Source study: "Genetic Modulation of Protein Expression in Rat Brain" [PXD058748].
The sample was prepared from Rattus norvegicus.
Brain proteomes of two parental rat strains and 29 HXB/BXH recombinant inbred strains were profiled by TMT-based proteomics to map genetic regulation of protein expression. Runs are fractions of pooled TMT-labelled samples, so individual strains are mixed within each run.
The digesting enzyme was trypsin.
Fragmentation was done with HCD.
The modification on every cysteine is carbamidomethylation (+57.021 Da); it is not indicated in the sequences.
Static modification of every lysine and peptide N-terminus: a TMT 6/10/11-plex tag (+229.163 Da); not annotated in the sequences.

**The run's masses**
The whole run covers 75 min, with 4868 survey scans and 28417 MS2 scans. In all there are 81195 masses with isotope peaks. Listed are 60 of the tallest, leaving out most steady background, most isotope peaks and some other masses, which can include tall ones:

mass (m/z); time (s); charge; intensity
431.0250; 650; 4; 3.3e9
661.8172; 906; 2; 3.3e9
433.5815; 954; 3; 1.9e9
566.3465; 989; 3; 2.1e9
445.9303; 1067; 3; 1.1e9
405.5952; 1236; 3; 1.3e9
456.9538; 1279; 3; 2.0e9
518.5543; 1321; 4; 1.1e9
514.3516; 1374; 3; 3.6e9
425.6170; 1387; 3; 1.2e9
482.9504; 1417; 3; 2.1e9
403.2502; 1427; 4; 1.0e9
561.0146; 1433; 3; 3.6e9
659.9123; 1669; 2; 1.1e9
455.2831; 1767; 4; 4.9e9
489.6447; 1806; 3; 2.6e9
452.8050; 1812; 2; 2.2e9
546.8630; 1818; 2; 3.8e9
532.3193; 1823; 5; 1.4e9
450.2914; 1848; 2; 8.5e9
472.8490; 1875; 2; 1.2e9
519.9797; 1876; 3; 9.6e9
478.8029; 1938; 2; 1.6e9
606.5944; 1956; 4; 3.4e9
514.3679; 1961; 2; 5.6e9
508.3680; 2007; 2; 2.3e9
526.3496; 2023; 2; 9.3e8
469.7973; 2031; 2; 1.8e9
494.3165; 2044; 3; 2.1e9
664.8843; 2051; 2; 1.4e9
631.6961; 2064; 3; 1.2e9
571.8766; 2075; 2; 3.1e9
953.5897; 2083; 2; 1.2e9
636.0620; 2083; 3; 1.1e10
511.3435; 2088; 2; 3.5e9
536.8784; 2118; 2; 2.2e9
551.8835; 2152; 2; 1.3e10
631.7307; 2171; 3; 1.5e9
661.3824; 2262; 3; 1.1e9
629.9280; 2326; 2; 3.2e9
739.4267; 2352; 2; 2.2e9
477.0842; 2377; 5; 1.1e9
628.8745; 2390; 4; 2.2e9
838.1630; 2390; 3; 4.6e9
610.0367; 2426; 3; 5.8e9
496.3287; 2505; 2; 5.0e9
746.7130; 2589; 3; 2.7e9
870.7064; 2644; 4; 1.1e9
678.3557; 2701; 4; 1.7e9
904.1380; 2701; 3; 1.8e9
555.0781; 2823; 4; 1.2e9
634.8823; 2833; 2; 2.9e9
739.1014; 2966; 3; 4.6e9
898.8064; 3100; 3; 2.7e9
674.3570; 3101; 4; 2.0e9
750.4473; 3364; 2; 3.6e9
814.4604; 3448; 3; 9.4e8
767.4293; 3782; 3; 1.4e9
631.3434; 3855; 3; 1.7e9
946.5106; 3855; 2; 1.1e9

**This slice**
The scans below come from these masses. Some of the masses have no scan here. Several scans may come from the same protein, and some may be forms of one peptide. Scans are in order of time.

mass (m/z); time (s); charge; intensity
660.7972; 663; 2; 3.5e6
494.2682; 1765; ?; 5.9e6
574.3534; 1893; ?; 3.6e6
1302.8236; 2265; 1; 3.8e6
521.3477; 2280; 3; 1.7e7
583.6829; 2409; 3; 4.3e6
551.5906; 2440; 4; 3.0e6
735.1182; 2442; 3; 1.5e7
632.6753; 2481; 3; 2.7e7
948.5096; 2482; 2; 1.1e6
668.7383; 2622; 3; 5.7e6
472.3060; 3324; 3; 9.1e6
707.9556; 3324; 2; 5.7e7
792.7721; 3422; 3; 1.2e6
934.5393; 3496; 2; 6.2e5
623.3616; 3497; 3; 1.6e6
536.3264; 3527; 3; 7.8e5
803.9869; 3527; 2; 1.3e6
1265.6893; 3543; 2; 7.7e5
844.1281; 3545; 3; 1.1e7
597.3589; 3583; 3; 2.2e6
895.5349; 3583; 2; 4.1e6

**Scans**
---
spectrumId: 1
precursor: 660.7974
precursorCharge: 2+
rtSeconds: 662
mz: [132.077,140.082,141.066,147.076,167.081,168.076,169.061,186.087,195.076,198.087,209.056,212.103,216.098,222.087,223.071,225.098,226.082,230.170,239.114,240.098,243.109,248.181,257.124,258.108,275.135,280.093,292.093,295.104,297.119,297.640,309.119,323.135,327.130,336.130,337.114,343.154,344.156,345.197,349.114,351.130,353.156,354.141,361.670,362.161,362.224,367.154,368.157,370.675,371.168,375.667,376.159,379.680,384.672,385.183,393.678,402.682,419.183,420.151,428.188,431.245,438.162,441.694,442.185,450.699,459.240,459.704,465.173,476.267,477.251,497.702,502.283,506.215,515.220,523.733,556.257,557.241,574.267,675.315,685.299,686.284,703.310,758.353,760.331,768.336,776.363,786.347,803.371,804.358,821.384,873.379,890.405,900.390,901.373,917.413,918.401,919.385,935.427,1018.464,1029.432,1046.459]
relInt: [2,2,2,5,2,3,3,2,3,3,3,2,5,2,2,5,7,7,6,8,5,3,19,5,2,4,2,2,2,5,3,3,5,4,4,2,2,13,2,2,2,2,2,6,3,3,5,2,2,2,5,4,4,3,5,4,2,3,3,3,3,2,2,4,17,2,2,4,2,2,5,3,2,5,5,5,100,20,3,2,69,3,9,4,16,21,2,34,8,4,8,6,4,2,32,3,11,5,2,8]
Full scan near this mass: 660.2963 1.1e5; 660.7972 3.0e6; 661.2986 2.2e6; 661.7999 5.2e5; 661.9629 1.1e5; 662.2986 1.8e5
Fragment ions: 147.08 = y2 | 275.14 = y3 | 345.20 = b1 | 459.24 = b2 | 574.27 = b3 | 703.31 = b4 | 804.36 = b5 | 918.40 = b6 | 1046.46 = b7 | 257.12 = y3-H2O | 258.11 = y3-NH3 | 385.18 = y4-H2O | 556.26 = b3-H2O | 557.24 = b3-NH3 | 685.30 = b4-H2O | 686.28 = b4-NH3 | 786.35 = b5-H2O | 900.39 = b6-H2O | 901.37 = b6-NH3 | 1029.43 = b7-NH3 | 431.25 = a2 | 675.32 = a4 | 776.36 = a5 | 890.41 = a6 | 1018.46 = a7 | 186.09 = int QG | 198.09 = int TN-H2O | 216.10 = int TN | 243.11 = int NQ | 344.16 = int TNQ | 371.17 = int NQQ | 428.19 = int NQQG | 230.17 = intact tag
Sequence: DNDETNQQGA
ID confidence: near certain
From: Ubiquitin carboxyl-terminal hydrolase 39 (Usp39, A0A9K3Y7X0)

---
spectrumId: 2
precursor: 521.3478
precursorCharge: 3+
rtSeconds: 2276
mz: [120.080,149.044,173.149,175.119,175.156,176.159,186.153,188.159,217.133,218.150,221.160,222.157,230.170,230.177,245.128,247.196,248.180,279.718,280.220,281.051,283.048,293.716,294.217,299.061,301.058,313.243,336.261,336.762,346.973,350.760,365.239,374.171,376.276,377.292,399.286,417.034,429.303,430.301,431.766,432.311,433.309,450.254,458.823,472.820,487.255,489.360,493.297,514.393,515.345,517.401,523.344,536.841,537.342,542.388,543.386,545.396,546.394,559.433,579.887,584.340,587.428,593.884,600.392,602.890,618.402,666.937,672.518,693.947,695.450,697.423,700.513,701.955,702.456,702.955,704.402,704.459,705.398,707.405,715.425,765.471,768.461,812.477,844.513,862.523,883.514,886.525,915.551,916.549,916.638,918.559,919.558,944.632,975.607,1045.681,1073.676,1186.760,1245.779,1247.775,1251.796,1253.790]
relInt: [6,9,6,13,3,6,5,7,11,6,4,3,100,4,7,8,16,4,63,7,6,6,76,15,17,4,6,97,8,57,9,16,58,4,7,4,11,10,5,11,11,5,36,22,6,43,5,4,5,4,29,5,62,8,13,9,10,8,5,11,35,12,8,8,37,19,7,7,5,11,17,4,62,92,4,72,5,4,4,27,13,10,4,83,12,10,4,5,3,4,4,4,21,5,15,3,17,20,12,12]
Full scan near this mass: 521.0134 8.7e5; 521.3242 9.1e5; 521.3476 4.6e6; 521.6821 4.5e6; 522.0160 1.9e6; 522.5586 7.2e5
Fragment ions: 376.28 = y1 | 489.36 = y2 | 618.40 = y3 | 765.47 = y4 | 862.52 = y5 | 431.77 = y5++ | 975.61 = y6 | 587.43 = b1 | 294.22 = b1++ | 700.51 = b2 | 350.76 = b2++ | 399.29 = b3++ | 944.63 = b4 | 472.82 = b4++ | 1073.68 = b5 | 537.34 = b5++ | 1186.76 = b6 | 593.88 = b6++ | 600.39 = y3-H2O | 844.51 = y5-H2O | 559.43 = a1 | 672.52 = a2 | 916.64 = a4 | 1045.68 = a5 | 515.35 = parent-H2O+++ | 374.17 = int PFE | 487.26 = int LPFE | 120.08 = imm. F | 230.17 = intact tag
Sequence: KLPFEIK
ID confidence: near certain
From: Aspartate--tRNA ligase, mitochondrial (Dars2, Q3KRD0)

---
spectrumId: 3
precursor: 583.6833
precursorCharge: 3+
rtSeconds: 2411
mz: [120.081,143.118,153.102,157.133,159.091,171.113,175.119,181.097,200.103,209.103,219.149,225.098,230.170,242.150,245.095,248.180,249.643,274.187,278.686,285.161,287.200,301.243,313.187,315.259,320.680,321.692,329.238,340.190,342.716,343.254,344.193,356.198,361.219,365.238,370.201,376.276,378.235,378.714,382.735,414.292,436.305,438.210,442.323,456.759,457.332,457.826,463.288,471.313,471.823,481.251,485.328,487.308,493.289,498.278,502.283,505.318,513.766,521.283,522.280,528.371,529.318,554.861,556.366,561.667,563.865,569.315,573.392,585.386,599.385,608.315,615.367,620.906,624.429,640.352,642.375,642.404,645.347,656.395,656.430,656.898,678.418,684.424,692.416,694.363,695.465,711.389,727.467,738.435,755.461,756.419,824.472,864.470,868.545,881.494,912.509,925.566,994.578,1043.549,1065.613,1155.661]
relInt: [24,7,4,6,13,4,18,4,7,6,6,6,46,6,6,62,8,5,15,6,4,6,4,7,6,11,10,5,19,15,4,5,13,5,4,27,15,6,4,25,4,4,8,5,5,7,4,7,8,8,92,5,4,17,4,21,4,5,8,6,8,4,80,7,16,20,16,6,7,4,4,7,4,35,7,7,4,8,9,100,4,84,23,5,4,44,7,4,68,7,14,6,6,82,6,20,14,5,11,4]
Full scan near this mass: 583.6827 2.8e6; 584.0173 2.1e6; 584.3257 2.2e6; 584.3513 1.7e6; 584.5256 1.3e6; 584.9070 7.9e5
Fragment ions: 175.12 = y1 | 274.19 = y2 | 361.22 = y3 | 498.28 = y4 | 249.64 = y4++ | 569.32 = y5 | 285.16 = y5++ | 640.35 = y6 | 320.68 = y6++ | 711.39 = y7 | 356.20 = y7++ | 824.47 = y8 | 881.49 = y9 | 994.58 = y10 | 1065.61 = y11 | 343.25 = b1 | 414.29 = b2 | 485.33 = b3 | 556.37 = b4 | 684.42 = b5 | 755.46 = b6 | 868.55 = b7 | 925.57 = b8 | 738.44 = b14++ | 344.19 = y3-NH3 | 481.25 = y4-NH3 | 694.36 = y7-NH3 | 864.47 = y9-NH3 | 315.26 = a1 | 457.33 = a3 | 528.37 = a4 | 656.43 = a5 | 727.47 = a6 | 143.12 = int IG-CO | 171.11 = int IG | 200.10 = int AQ | 209.10 = int AH | 225.10 = int HS | 242.15 = int AIG | 313.19 = int QAI | 230.17 = intact tag
Sequence: LAAAQAIGLAAAHSVR
ID confidence: near certain
From: Biogenesis of lysosome-related organelles complex 1 subunit 3 (Bloc1s3, D4A3V6)

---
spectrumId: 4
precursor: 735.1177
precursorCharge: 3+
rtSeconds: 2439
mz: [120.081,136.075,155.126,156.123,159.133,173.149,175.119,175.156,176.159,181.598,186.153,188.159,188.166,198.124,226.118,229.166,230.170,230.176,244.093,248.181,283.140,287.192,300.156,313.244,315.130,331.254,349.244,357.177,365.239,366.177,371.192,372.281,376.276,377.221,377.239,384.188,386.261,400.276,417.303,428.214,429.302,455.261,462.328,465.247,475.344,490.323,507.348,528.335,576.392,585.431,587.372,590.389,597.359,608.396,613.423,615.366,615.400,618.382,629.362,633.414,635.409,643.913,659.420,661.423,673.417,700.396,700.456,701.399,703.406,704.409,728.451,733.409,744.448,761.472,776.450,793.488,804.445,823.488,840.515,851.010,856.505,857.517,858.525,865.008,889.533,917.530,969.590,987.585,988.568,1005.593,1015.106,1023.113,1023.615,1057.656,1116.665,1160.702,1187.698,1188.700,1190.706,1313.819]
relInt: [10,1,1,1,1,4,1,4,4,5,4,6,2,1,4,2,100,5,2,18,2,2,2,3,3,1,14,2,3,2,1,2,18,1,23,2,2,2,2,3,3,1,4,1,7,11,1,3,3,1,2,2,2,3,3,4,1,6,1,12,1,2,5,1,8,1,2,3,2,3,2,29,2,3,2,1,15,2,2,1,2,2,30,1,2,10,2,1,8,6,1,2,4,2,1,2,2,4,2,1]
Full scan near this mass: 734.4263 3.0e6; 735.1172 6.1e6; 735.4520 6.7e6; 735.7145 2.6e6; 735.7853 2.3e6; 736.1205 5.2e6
Fragment ions: 376.28 = y1 | 475.34 = y2 | 576.39 = y3 | 633.41 = y4 | 761.47 = y5 | 858.53 = y6 | 608.40 = y7++ | 643.91 = y8++ | 700.46 = y9++ | 793.49 = y11++ | 857.52 = y12++ | 377.24 = b1 | 490.32 = b2 | 618.38 = b3 | 733.41 = b4 | 804.45 = b5 | 917.53 = b6 | 988.57 = b7 | 673.42 = b8++ | 865.01 = b12++ | 615.40 = y4-H2O | 744.45 = y5-NH3 | 840.52 = y6-H2O | 349.24 = a1 | 462.33 = a2 | 590.39 = a3 | 776.45 = a5 | 889.53 = a6 | 198.12 = int PQ-CO | 226.12 = int PQ | 244.09 = int QD | 283.14 = int PQG | 300.16 = int DAL | 315.13 = int QDA | 357.18 = int LQD | 371.19 = int DALA | 384.19 = int PQGT | 428.21 = int LQDA | 429.30 = int AK | 613.42 = int ALAK | 120.08 = imm. F | 230.17 = intact tag
Sequence: FLQDALAKPQGTVK
ID confidence: near certain
From: Aspartate--tRNA ligase, mitochondrial (Dars2, Q3KRD0)

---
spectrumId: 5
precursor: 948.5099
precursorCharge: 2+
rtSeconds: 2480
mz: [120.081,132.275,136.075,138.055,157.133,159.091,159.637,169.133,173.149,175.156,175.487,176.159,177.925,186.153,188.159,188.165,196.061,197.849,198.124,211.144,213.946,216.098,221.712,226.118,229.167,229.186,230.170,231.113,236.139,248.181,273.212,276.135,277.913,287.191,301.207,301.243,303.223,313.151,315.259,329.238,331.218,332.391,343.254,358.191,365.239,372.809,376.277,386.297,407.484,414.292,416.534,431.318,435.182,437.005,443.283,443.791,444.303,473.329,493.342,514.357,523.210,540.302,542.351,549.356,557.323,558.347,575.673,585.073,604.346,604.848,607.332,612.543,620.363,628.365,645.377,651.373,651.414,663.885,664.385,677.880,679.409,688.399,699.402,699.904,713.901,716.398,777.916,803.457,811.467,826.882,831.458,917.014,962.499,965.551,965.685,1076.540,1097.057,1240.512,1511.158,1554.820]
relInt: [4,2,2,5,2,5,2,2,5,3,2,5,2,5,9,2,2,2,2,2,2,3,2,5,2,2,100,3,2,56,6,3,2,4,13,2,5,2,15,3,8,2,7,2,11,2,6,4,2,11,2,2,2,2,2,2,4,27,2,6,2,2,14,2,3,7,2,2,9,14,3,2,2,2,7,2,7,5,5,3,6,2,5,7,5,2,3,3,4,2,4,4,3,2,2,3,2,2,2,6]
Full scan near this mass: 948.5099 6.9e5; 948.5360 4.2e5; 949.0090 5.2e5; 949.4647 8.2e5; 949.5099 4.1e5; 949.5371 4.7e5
Fragment ions: 376.28 = y1 | 473.33 = y2 | 331.22 = b1 | 444.30 = b2 | 558.35 = b3 | 645.38 = b4 | 831.46 = b5 | 962.50 = b6 | 1076.54 = b7 | 803.46 = y5-NH3 | 303.22 = a1 | 159.09 = imm. W | 230.17 = intact tag
Sequence: TINSWMNTM(+15.99)VPK
ID confidence: very likely
From: Glia-derived nexin (Serpine2, P07092)

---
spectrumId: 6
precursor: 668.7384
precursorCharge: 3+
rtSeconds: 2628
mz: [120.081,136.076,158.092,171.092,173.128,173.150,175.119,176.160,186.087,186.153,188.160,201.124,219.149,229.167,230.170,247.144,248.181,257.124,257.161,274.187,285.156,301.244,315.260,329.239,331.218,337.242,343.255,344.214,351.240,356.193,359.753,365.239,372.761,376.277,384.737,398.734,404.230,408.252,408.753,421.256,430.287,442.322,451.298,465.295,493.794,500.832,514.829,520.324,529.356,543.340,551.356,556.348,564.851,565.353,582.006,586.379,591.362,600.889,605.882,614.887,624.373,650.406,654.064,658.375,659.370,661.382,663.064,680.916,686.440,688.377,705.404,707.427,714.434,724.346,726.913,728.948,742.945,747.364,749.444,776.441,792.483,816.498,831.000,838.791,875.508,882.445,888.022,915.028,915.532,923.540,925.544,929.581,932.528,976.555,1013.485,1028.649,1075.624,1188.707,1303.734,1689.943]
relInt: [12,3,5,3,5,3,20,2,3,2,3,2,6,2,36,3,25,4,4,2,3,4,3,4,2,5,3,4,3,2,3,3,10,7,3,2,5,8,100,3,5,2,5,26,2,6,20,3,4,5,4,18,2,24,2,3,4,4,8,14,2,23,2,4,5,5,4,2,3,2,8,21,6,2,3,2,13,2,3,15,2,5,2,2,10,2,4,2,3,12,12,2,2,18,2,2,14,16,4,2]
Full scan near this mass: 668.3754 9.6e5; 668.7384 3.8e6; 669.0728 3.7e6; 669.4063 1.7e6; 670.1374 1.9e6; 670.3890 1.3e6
Fragment ions: 175.12 = y1 | 274.19 = y2 | 421.26 = y3 | 520.32 = y4 | 591.36 = y5 | 705.40 = y6 | 776.44 = y7 | 875.51 = y8 | 976.56 = y9 | 1075.62 = y10 | 1188.71 = y11 | 1303.73 = y12 | 831.00 = y13++ | 344.21 = b1 | 351.24 = b2++ | 816.50 = b3 | 408.75 = b3++ | 929.58 = b4 | 465.30 = b4++ | 1028.65 = b5 | 514.83 = b5++ | 565.35 = b6++ | 614.89 = b7++ | 650.41 = b8++ | 707.43 = b9++ | 742.95 = b10++ | 792.48 = b11++ | 158.09 = y1-NH3 | 257.16 = y2-NH3 | 404.23 = y3-NH3 | 688.38 = y6-NH3 | 556.35 = b6-H2O++ | 605.88 = b7-H2O++ | 663.06 = parent-NH3+++ | 173.13 = int VT-CO | 186.09 = int AN | 201.12 = int VT | 219.15 = int VF-CO | 247.14 = int VF | 257.12 = int ANA | 285.16 = int VAN | 356.19 = int VANA | 586.38 = int KDI | 120.08 = imm. F | 230.17 = intact tag
Sequence: NKDIVTVANAVFVR
ID confidence: near certain
From: Glia-derived nexin (Serpine2, P07092)

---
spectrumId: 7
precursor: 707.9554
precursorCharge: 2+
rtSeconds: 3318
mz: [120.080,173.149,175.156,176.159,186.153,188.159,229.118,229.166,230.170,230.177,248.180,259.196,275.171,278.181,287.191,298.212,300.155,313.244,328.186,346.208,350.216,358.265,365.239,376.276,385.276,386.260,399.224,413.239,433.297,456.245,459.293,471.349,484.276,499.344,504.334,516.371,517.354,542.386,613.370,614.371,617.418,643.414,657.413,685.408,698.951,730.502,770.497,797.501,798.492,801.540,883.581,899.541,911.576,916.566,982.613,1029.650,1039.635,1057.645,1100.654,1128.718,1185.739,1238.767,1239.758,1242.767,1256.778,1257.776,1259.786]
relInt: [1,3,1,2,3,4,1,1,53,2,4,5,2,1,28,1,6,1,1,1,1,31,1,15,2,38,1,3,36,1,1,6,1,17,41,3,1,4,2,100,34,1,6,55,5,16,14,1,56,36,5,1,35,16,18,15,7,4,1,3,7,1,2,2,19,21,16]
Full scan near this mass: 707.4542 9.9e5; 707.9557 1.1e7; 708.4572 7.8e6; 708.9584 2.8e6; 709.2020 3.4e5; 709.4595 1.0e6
Fragment ions: 376.28 = y1 | 433.30 = y2 | 504.33 = y3 | 617.42 = y4 | 730.50 = y5 | 801.54 = y6 | 916.57 = y7 | 1029.65 = y8 | 1128.72 = y9 | 287.19 = b1 | 386.26 = b2 | 499.34 = b3 | 614.37 = b4 | 685.41 = b5 | 798.49 = b6 | 911.58 = b7 | 982.61 = b8 | 1039.64 = b9 | 899.54 = y7-NH3 | 259.20 = a1 | 358.27 = a2 | 471.35 = a3 | 657.41 = a5 | 770.50 = a6 | 883.58 = a7 | 698.95 = parent-H2O++ | 229.12 = int LD | 298.21 = int ALL | 300.16 = int LDA | 328.19 = int VLD | 399.22 = int VLDA | 413.24 = int LDAL | 230.17 = intact tag
Sequence: GVLDALLAGK
ID confidence: near certain
From: Microtubule-associated protein 1S (Map1s, P0C5W1)

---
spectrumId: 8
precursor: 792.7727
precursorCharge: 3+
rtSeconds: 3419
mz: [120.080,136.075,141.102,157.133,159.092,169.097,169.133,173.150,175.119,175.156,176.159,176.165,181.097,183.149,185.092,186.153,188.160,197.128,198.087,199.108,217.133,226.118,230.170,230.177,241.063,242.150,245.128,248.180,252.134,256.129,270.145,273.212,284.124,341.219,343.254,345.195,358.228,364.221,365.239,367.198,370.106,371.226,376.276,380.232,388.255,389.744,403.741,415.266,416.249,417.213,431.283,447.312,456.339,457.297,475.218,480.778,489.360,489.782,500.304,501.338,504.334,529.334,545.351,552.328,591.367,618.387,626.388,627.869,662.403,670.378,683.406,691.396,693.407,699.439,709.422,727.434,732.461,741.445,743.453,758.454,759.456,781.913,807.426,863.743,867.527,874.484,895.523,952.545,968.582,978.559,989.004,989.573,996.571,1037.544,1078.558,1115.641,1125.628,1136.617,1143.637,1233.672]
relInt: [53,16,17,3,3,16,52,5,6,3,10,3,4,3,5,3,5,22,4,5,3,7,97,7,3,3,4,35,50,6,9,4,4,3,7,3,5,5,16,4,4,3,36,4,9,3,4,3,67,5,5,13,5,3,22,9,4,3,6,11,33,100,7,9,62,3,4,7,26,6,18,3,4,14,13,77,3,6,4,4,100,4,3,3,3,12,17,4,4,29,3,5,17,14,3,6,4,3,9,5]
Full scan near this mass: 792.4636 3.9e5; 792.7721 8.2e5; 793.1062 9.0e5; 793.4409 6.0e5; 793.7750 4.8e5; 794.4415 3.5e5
Fragment ions: 376.28 = y1 | 447.31 = y2 | 504.33 = y3 | 591.37 = y4 | 662.40 = y5 | 759.46 = y6 | 380.23 = y6++ | 874.48 = y7 | 1037.54 = y8 | 1136.62 = y9 | 1233.67 = y10 | 416.25 = b1 | 529.33 = b2 | 626.39 = b3 | 727.43 = b4 | 895.52 = b6 | 996.57 = b7 | 1143.64 = b8 | 741.45 = y6-H2O | 371.23 = y6-H2O++ | 709.42 = b4-H2O | 978.56 = b7-H2O | 1125.63 = b8-H2O | 388.26 = a1 | 501.34 = a2 | 699.44 = a4 | 867.53 = a6 | 968.58 = a7 | 1115.64 = a8 | 141.10 = int PA-CO | 169.10 = int PA | 169.13 = int PV-CO | 181.10 = int PT-H2O | 197.13 = int PV | 199.11 = int PT | 217.13 = int FP-CO | 245.13 = int FP | 252.13 = int TPA-H2O | 256.13 = int PAS | 270.15 = int TPA | 284.12 = int DPA | 367.20 = int PTPA | 417.21 = int PATF | 475.22 = int PVYD | 120.08 = imm. F | 136.08 = imm. Y | 159.09 = imm. W | 230.17 = intact tag
Sequence: WLPTPATFPVYDPASGAK
ID confidence: near certain
From: Succinate-semialdehyde dehydrogenase, mitochondrial (Aldh5a1, P51650)

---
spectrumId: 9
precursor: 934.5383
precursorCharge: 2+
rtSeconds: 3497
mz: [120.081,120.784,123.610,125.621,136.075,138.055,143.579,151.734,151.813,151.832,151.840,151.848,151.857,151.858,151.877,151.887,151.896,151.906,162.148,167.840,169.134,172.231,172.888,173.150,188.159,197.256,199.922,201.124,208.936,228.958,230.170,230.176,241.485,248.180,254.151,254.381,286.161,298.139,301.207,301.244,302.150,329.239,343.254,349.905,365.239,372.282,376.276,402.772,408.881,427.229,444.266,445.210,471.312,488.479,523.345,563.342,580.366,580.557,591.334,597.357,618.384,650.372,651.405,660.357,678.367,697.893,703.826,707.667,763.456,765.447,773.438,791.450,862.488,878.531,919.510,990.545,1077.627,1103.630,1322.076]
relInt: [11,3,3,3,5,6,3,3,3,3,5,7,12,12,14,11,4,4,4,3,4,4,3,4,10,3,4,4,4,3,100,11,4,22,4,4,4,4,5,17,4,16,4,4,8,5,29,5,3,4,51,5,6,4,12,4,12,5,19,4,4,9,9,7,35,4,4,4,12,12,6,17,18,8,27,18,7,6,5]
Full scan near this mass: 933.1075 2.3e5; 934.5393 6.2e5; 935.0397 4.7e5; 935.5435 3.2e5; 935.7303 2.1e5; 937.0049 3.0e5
Fragment ions: 376.28 = y1 | 523.35 = y2 | 580.37 = y3 | 651.41 = y4 | 765.45 = y5 | 878.53 = y6 | 1077.63 = y9 | 329.24 = b1 | 444.27 = b2 | 591.33 = b3 | 678.37 = b4 | 791.45 = b5 | 862.49 = b6 | 919.51 = b7 | 990.55 = b8 | 1103.63 = b9 | 660.36 = b4-H2O | 773.44 = b5-H2O | 301.24 = a1 | 563.34 = a3 | 650.37 = a4 | 763.46 = a5 | 201.12 = int SL | 120.08 = imm. F | 230.17 = intact tag
Sequence: VDFSLAGALNAGFK
ID confidence: near certain
From: Glial fibrillary acidic protein (Gfap, P47819)

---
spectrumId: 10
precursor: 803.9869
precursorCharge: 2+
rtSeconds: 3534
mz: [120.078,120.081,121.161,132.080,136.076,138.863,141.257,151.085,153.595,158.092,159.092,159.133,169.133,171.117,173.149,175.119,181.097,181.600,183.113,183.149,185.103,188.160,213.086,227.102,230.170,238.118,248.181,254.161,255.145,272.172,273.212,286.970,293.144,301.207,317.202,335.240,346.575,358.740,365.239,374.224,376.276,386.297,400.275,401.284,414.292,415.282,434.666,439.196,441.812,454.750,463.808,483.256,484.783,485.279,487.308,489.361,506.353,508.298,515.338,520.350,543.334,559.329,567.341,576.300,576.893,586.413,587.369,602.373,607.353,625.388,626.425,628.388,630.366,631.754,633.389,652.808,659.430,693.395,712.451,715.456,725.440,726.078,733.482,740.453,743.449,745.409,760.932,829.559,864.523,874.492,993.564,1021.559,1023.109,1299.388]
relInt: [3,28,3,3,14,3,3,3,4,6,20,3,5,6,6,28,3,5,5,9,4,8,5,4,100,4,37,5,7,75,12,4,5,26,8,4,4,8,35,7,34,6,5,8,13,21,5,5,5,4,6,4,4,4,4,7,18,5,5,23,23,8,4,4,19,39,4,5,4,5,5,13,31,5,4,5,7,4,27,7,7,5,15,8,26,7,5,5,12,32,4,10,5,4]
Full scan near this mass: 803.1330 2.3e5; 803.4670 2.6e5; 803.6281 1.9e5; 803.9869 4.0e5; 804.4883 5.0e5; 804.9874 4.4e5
Fragment ions: 376.28 = y1 | 489.36 = y2 | 586.41 = y3 | 733.48 = y4 | 864.52 = y5 | 301.21 = b1 | 414.29 = b2 | 543.33 = b3 | 630.37 = b4 | 743.45 = b5 | 874.49 = b6 | 1021.56 = b7 | 725.44 = b5-H2O | 273.21 = a1 | 386.30 = a2 | 515.34 = a3 | 602.37 = a4 | 715.46 = a5 | 993.56 = a7 | 120.08 = imm. F | 230.17 = intact tag
Sequence: ALESLMFPLK
ID confidence: near certain
From: SET binding factor 2 (Sbf2, A0A8I6A009)

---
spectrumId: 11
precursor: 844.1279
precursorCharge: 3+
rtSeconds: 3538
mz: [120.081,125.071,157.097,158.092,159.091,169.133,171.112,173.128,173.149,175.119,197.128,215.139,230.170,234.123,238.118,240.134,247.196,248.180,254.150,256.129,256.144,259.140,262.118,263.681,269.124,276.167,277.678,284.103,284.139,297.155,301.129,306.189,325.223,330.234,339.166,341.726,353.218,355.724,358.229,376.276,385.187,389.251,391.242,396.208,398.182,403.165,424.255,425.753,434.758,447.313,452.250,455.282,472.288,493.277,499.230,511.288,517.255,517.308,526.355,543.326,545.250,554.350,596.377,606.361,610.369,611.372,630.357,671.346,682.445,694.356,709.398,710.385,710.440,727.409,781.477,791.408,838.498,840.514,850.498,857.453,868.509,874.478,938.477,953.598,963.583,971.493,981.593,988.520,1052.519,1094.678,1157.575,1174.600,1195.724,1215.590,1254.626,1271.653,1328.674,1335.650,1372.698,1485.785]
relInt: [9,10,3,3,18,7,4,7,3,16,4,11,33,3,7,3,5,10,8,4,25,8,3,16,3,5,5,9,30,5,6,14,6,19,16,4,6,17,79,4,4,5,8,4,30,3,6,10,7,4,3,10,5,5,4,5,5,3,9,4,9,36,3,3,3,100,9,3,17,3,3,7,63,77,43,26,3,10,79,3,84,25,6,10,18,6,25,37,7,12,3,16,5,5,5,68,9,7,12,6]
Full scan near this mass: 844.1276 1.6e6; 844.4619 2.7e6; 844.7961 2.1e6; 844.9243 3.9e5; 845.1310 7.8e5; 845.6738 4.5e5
Fragment ions: 175.12 = y1 | 276.17 = y2 | 389.25 = y3 | 694.36 = y6 | 791.41 = y7 | 396.21 = y7++ | 938.48 = y8 | 1052.52 = y9 | 1335.65 = y11 | 358.23 = b1 | 455.28 = b2 | 554.35 = b3 | 611.37 = b4 | 710.44 = b5 | 781.48 = b6 | 868.51 = b7 | 981.59 = b8 | 1094.68 = b9 | 1195.72 = b10 | 158.09 = y1-NH3 | 259.14 = y2-NH3 | 472.29 = y4-CH4SO | 543.33 = y5-CH4SO | 630.36 = y6-CH4SO | 339.17 = y6-NH3++ | 727.41 = y7-CH4SO | 874.48 = y8-CH4SO | 988.52 = y9-CH4SO | 1174.60 = y10-CH4SO | 1271.65 = y11-CH4SO | 1372.70 = y12-CH4SO | 1485.79 = y13-CH4SO | 850.50 = b7-H2O | 963.58 = b8-H2O | 330.23 = a1 | 526.36 = a3 | 682.45 = a5 | 840.51 = a7 | 953.60 = a8 | 157.10 = int VG | 169.13 = int PV-CO | 171.11 = int VA | 197.13 = int PV | 215.14 = int IT | 234.12 = int NF-CO | 238.12 = int PSA-H2O | 254.15 = int PVG | 256.13 = int PSA | 256.14 = int PW-CO | 262.12 = int NF | 284.14 = int PW | 301.13 = int WN | 353.22 = int PVGV | 385.19 = int TPW | 398.18 = int PWN | 403.17 = int PSAM(+15.99) | 424.26 = int PVGVA | 499.23 = int TPWN | 511.29 = int PVGVAS | 545.25 = int PWNF | 120.08 = imm. F | 159.09 = imm. W | 230.17 = intact tag
Sequence: QPVGVASIITPWNFPSAM(+15.99)ITR
ID confidence: near certain
From: Succinate-semialdehyde dehydrogenase, mitochondrial (Aldh5a1, P51650)

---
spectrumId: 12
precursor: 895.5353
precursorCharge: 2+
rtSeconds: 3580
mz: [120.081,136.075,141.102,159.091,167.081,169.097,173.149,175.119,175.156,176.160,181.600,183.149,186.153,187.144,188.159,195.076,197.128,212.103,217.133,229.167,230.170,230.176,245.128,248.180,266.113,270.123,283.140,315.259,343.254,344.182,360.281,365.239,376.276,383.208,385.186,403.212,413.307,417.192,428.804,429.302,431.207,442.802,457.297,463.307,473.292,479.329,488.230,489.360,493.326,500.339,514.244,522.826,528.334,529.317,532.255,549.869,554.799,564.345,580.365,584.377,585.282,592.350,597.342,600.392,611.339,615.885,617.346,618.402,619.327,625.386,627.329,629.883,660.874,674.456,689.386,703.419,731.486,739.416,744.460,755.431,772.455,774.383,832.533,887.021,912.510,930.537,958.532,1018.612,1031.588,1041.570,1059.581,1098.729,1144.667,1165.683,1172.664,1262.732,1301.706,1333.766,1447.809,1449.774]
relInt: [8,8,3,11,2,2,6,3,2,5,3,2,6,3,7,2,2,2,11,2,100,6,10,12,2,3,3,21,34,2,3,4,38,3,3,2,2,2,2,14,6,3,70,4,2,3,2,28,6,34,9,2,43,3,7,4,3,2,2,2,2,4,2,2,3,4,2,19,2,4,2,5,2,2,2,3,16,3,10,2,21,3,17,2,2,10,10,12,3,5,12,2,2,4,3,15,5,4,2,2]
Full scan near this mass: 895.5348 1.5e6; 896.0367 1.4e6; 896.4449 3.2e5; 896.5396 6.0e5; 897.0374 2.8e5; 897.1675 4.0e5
Fragment ions: 376.28 = y1 | 489.36 = y2 | 618.40 = y3 | 731.49 = y4 | 832.53 = y5 | 1018.61 = y6 | 1165.68 = y7 | 1262.73 = y8 | 1333.77 = y9 | 1447.81 = y10 | 343.25 = b1 | 457.30 = b2 | 528.33 = b3 | 625.39 = b4 | 772.46 = b5 | 958.53 = b6 | 1059.58 = b7 | 1172.66 = b8 | 1301.71 = b9 | 600.39 = y3-H2O | 755.43 = b5-NH3 | 1041.57 = b7-H2O | 315.26 = a1 | 429.30 = a2 | 500.34 = a3 | 744.46 = a5 | 930.54 = a6 | 1031.59 = a7 | 1144.67 = a8 | 887.02 = parent-NH3++ | 141.10 = int AP-CO | 169.10 = int AP | 217.13 = int PF-CO | 245.13 = int PF | 283.14 = int NAP | 344.18 = int TIE | 431.21 = int PFW | 532.26 = int PFWT | 774.38 = int PFWTIE | 120.08 = imm. F | 159.09 = imm. W | 230.17 = intact tag
Sequence: LNAPFWTIELK
ID confidence: near certain
From: Multiple epidermal growth factor-like domains protein 9 (Megf9, A6J807)

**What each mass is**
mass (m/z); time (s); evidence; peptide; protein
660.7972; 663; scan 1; DNDETNQQGA; Usp39
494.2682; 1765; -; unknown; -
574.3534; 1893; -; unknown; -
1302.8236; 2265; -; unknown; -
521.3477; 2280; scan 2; KLPFEIK; Dars2
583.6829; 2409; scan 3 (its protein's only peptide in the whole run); LAAAQAIGLAAAHSVR; Bloc1s3 (rests on one peptide)
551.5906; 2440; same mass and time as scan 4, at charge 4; FLQDALAKPQGTVK; Dars2
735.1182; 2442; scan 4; FLQDALAKPQGTVK; Dars2
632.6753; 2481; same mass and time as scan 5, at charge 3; TINSWMNTM(+15.99)VPK; Serpine2
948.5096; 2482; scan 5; TINSWMNTM(+15.99)VPK; Serpine2
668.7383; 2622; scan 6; NKDIVTVANAVFVR; Serpine2
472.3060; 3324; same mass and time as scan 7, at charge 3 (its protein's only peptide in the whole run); GVLDALLAGK; Map1s (rests on one peptide)
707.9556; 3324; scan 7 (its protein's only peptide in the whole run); GVLDALLAGK; Map1s (rests on one peptide)
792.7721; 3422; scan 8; WLPTPATFPVYDPASGAK; Aldh5a1
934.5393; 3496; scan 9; VDFSLAGALNAGFK; Gfap
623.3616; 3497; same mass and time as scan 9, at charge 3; VDFSLAGALNAGFK; Gfap
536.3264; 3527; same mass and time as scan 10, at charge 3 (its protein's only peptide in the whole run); ALESLMFPLK; Sbf2 (rests on one peptide)
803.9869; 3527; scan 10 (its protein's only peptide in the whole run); ALESLMFPLK; Sbf2 (rests on one peptide)
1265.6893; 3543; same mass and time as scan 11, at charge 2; QPVGVASIITPWNFPSAM(+15.99)ITR; Aldh5a1
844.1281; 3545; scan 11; QPVGVASIITPWNFPSAM(+15.99)ITR; Aldh5a1
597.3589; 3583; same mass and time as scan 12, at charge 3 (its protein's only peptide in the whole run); LNAPFWTIELK; Megf9 (rests on one peptide)
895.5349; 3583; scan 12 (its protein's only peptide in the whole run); LNAPFWTIELK; Megf9 (rests on one peptide)

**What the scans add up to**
- Scans 2 and 4: 2 peptides of Aspartate--tRNA ligase, mitochondrial (Dars2, Q3KRD0). These scans cover residues 153-159 and 354-367 of its 652 residues.
- Scans 5 and 6: 2 peptides of Glia-derived nexin (Serpine2, P07092). These scans cover residues 104-117 and 276-287 of its 397 residues.
- Scans 8 and 11: 2 peptides of Succinate-semialdehyde dehydrogenase, mitochondrial (Aldh5a1, P51650). These scans cover residues 57-74 and 181-201 of its 523 residues.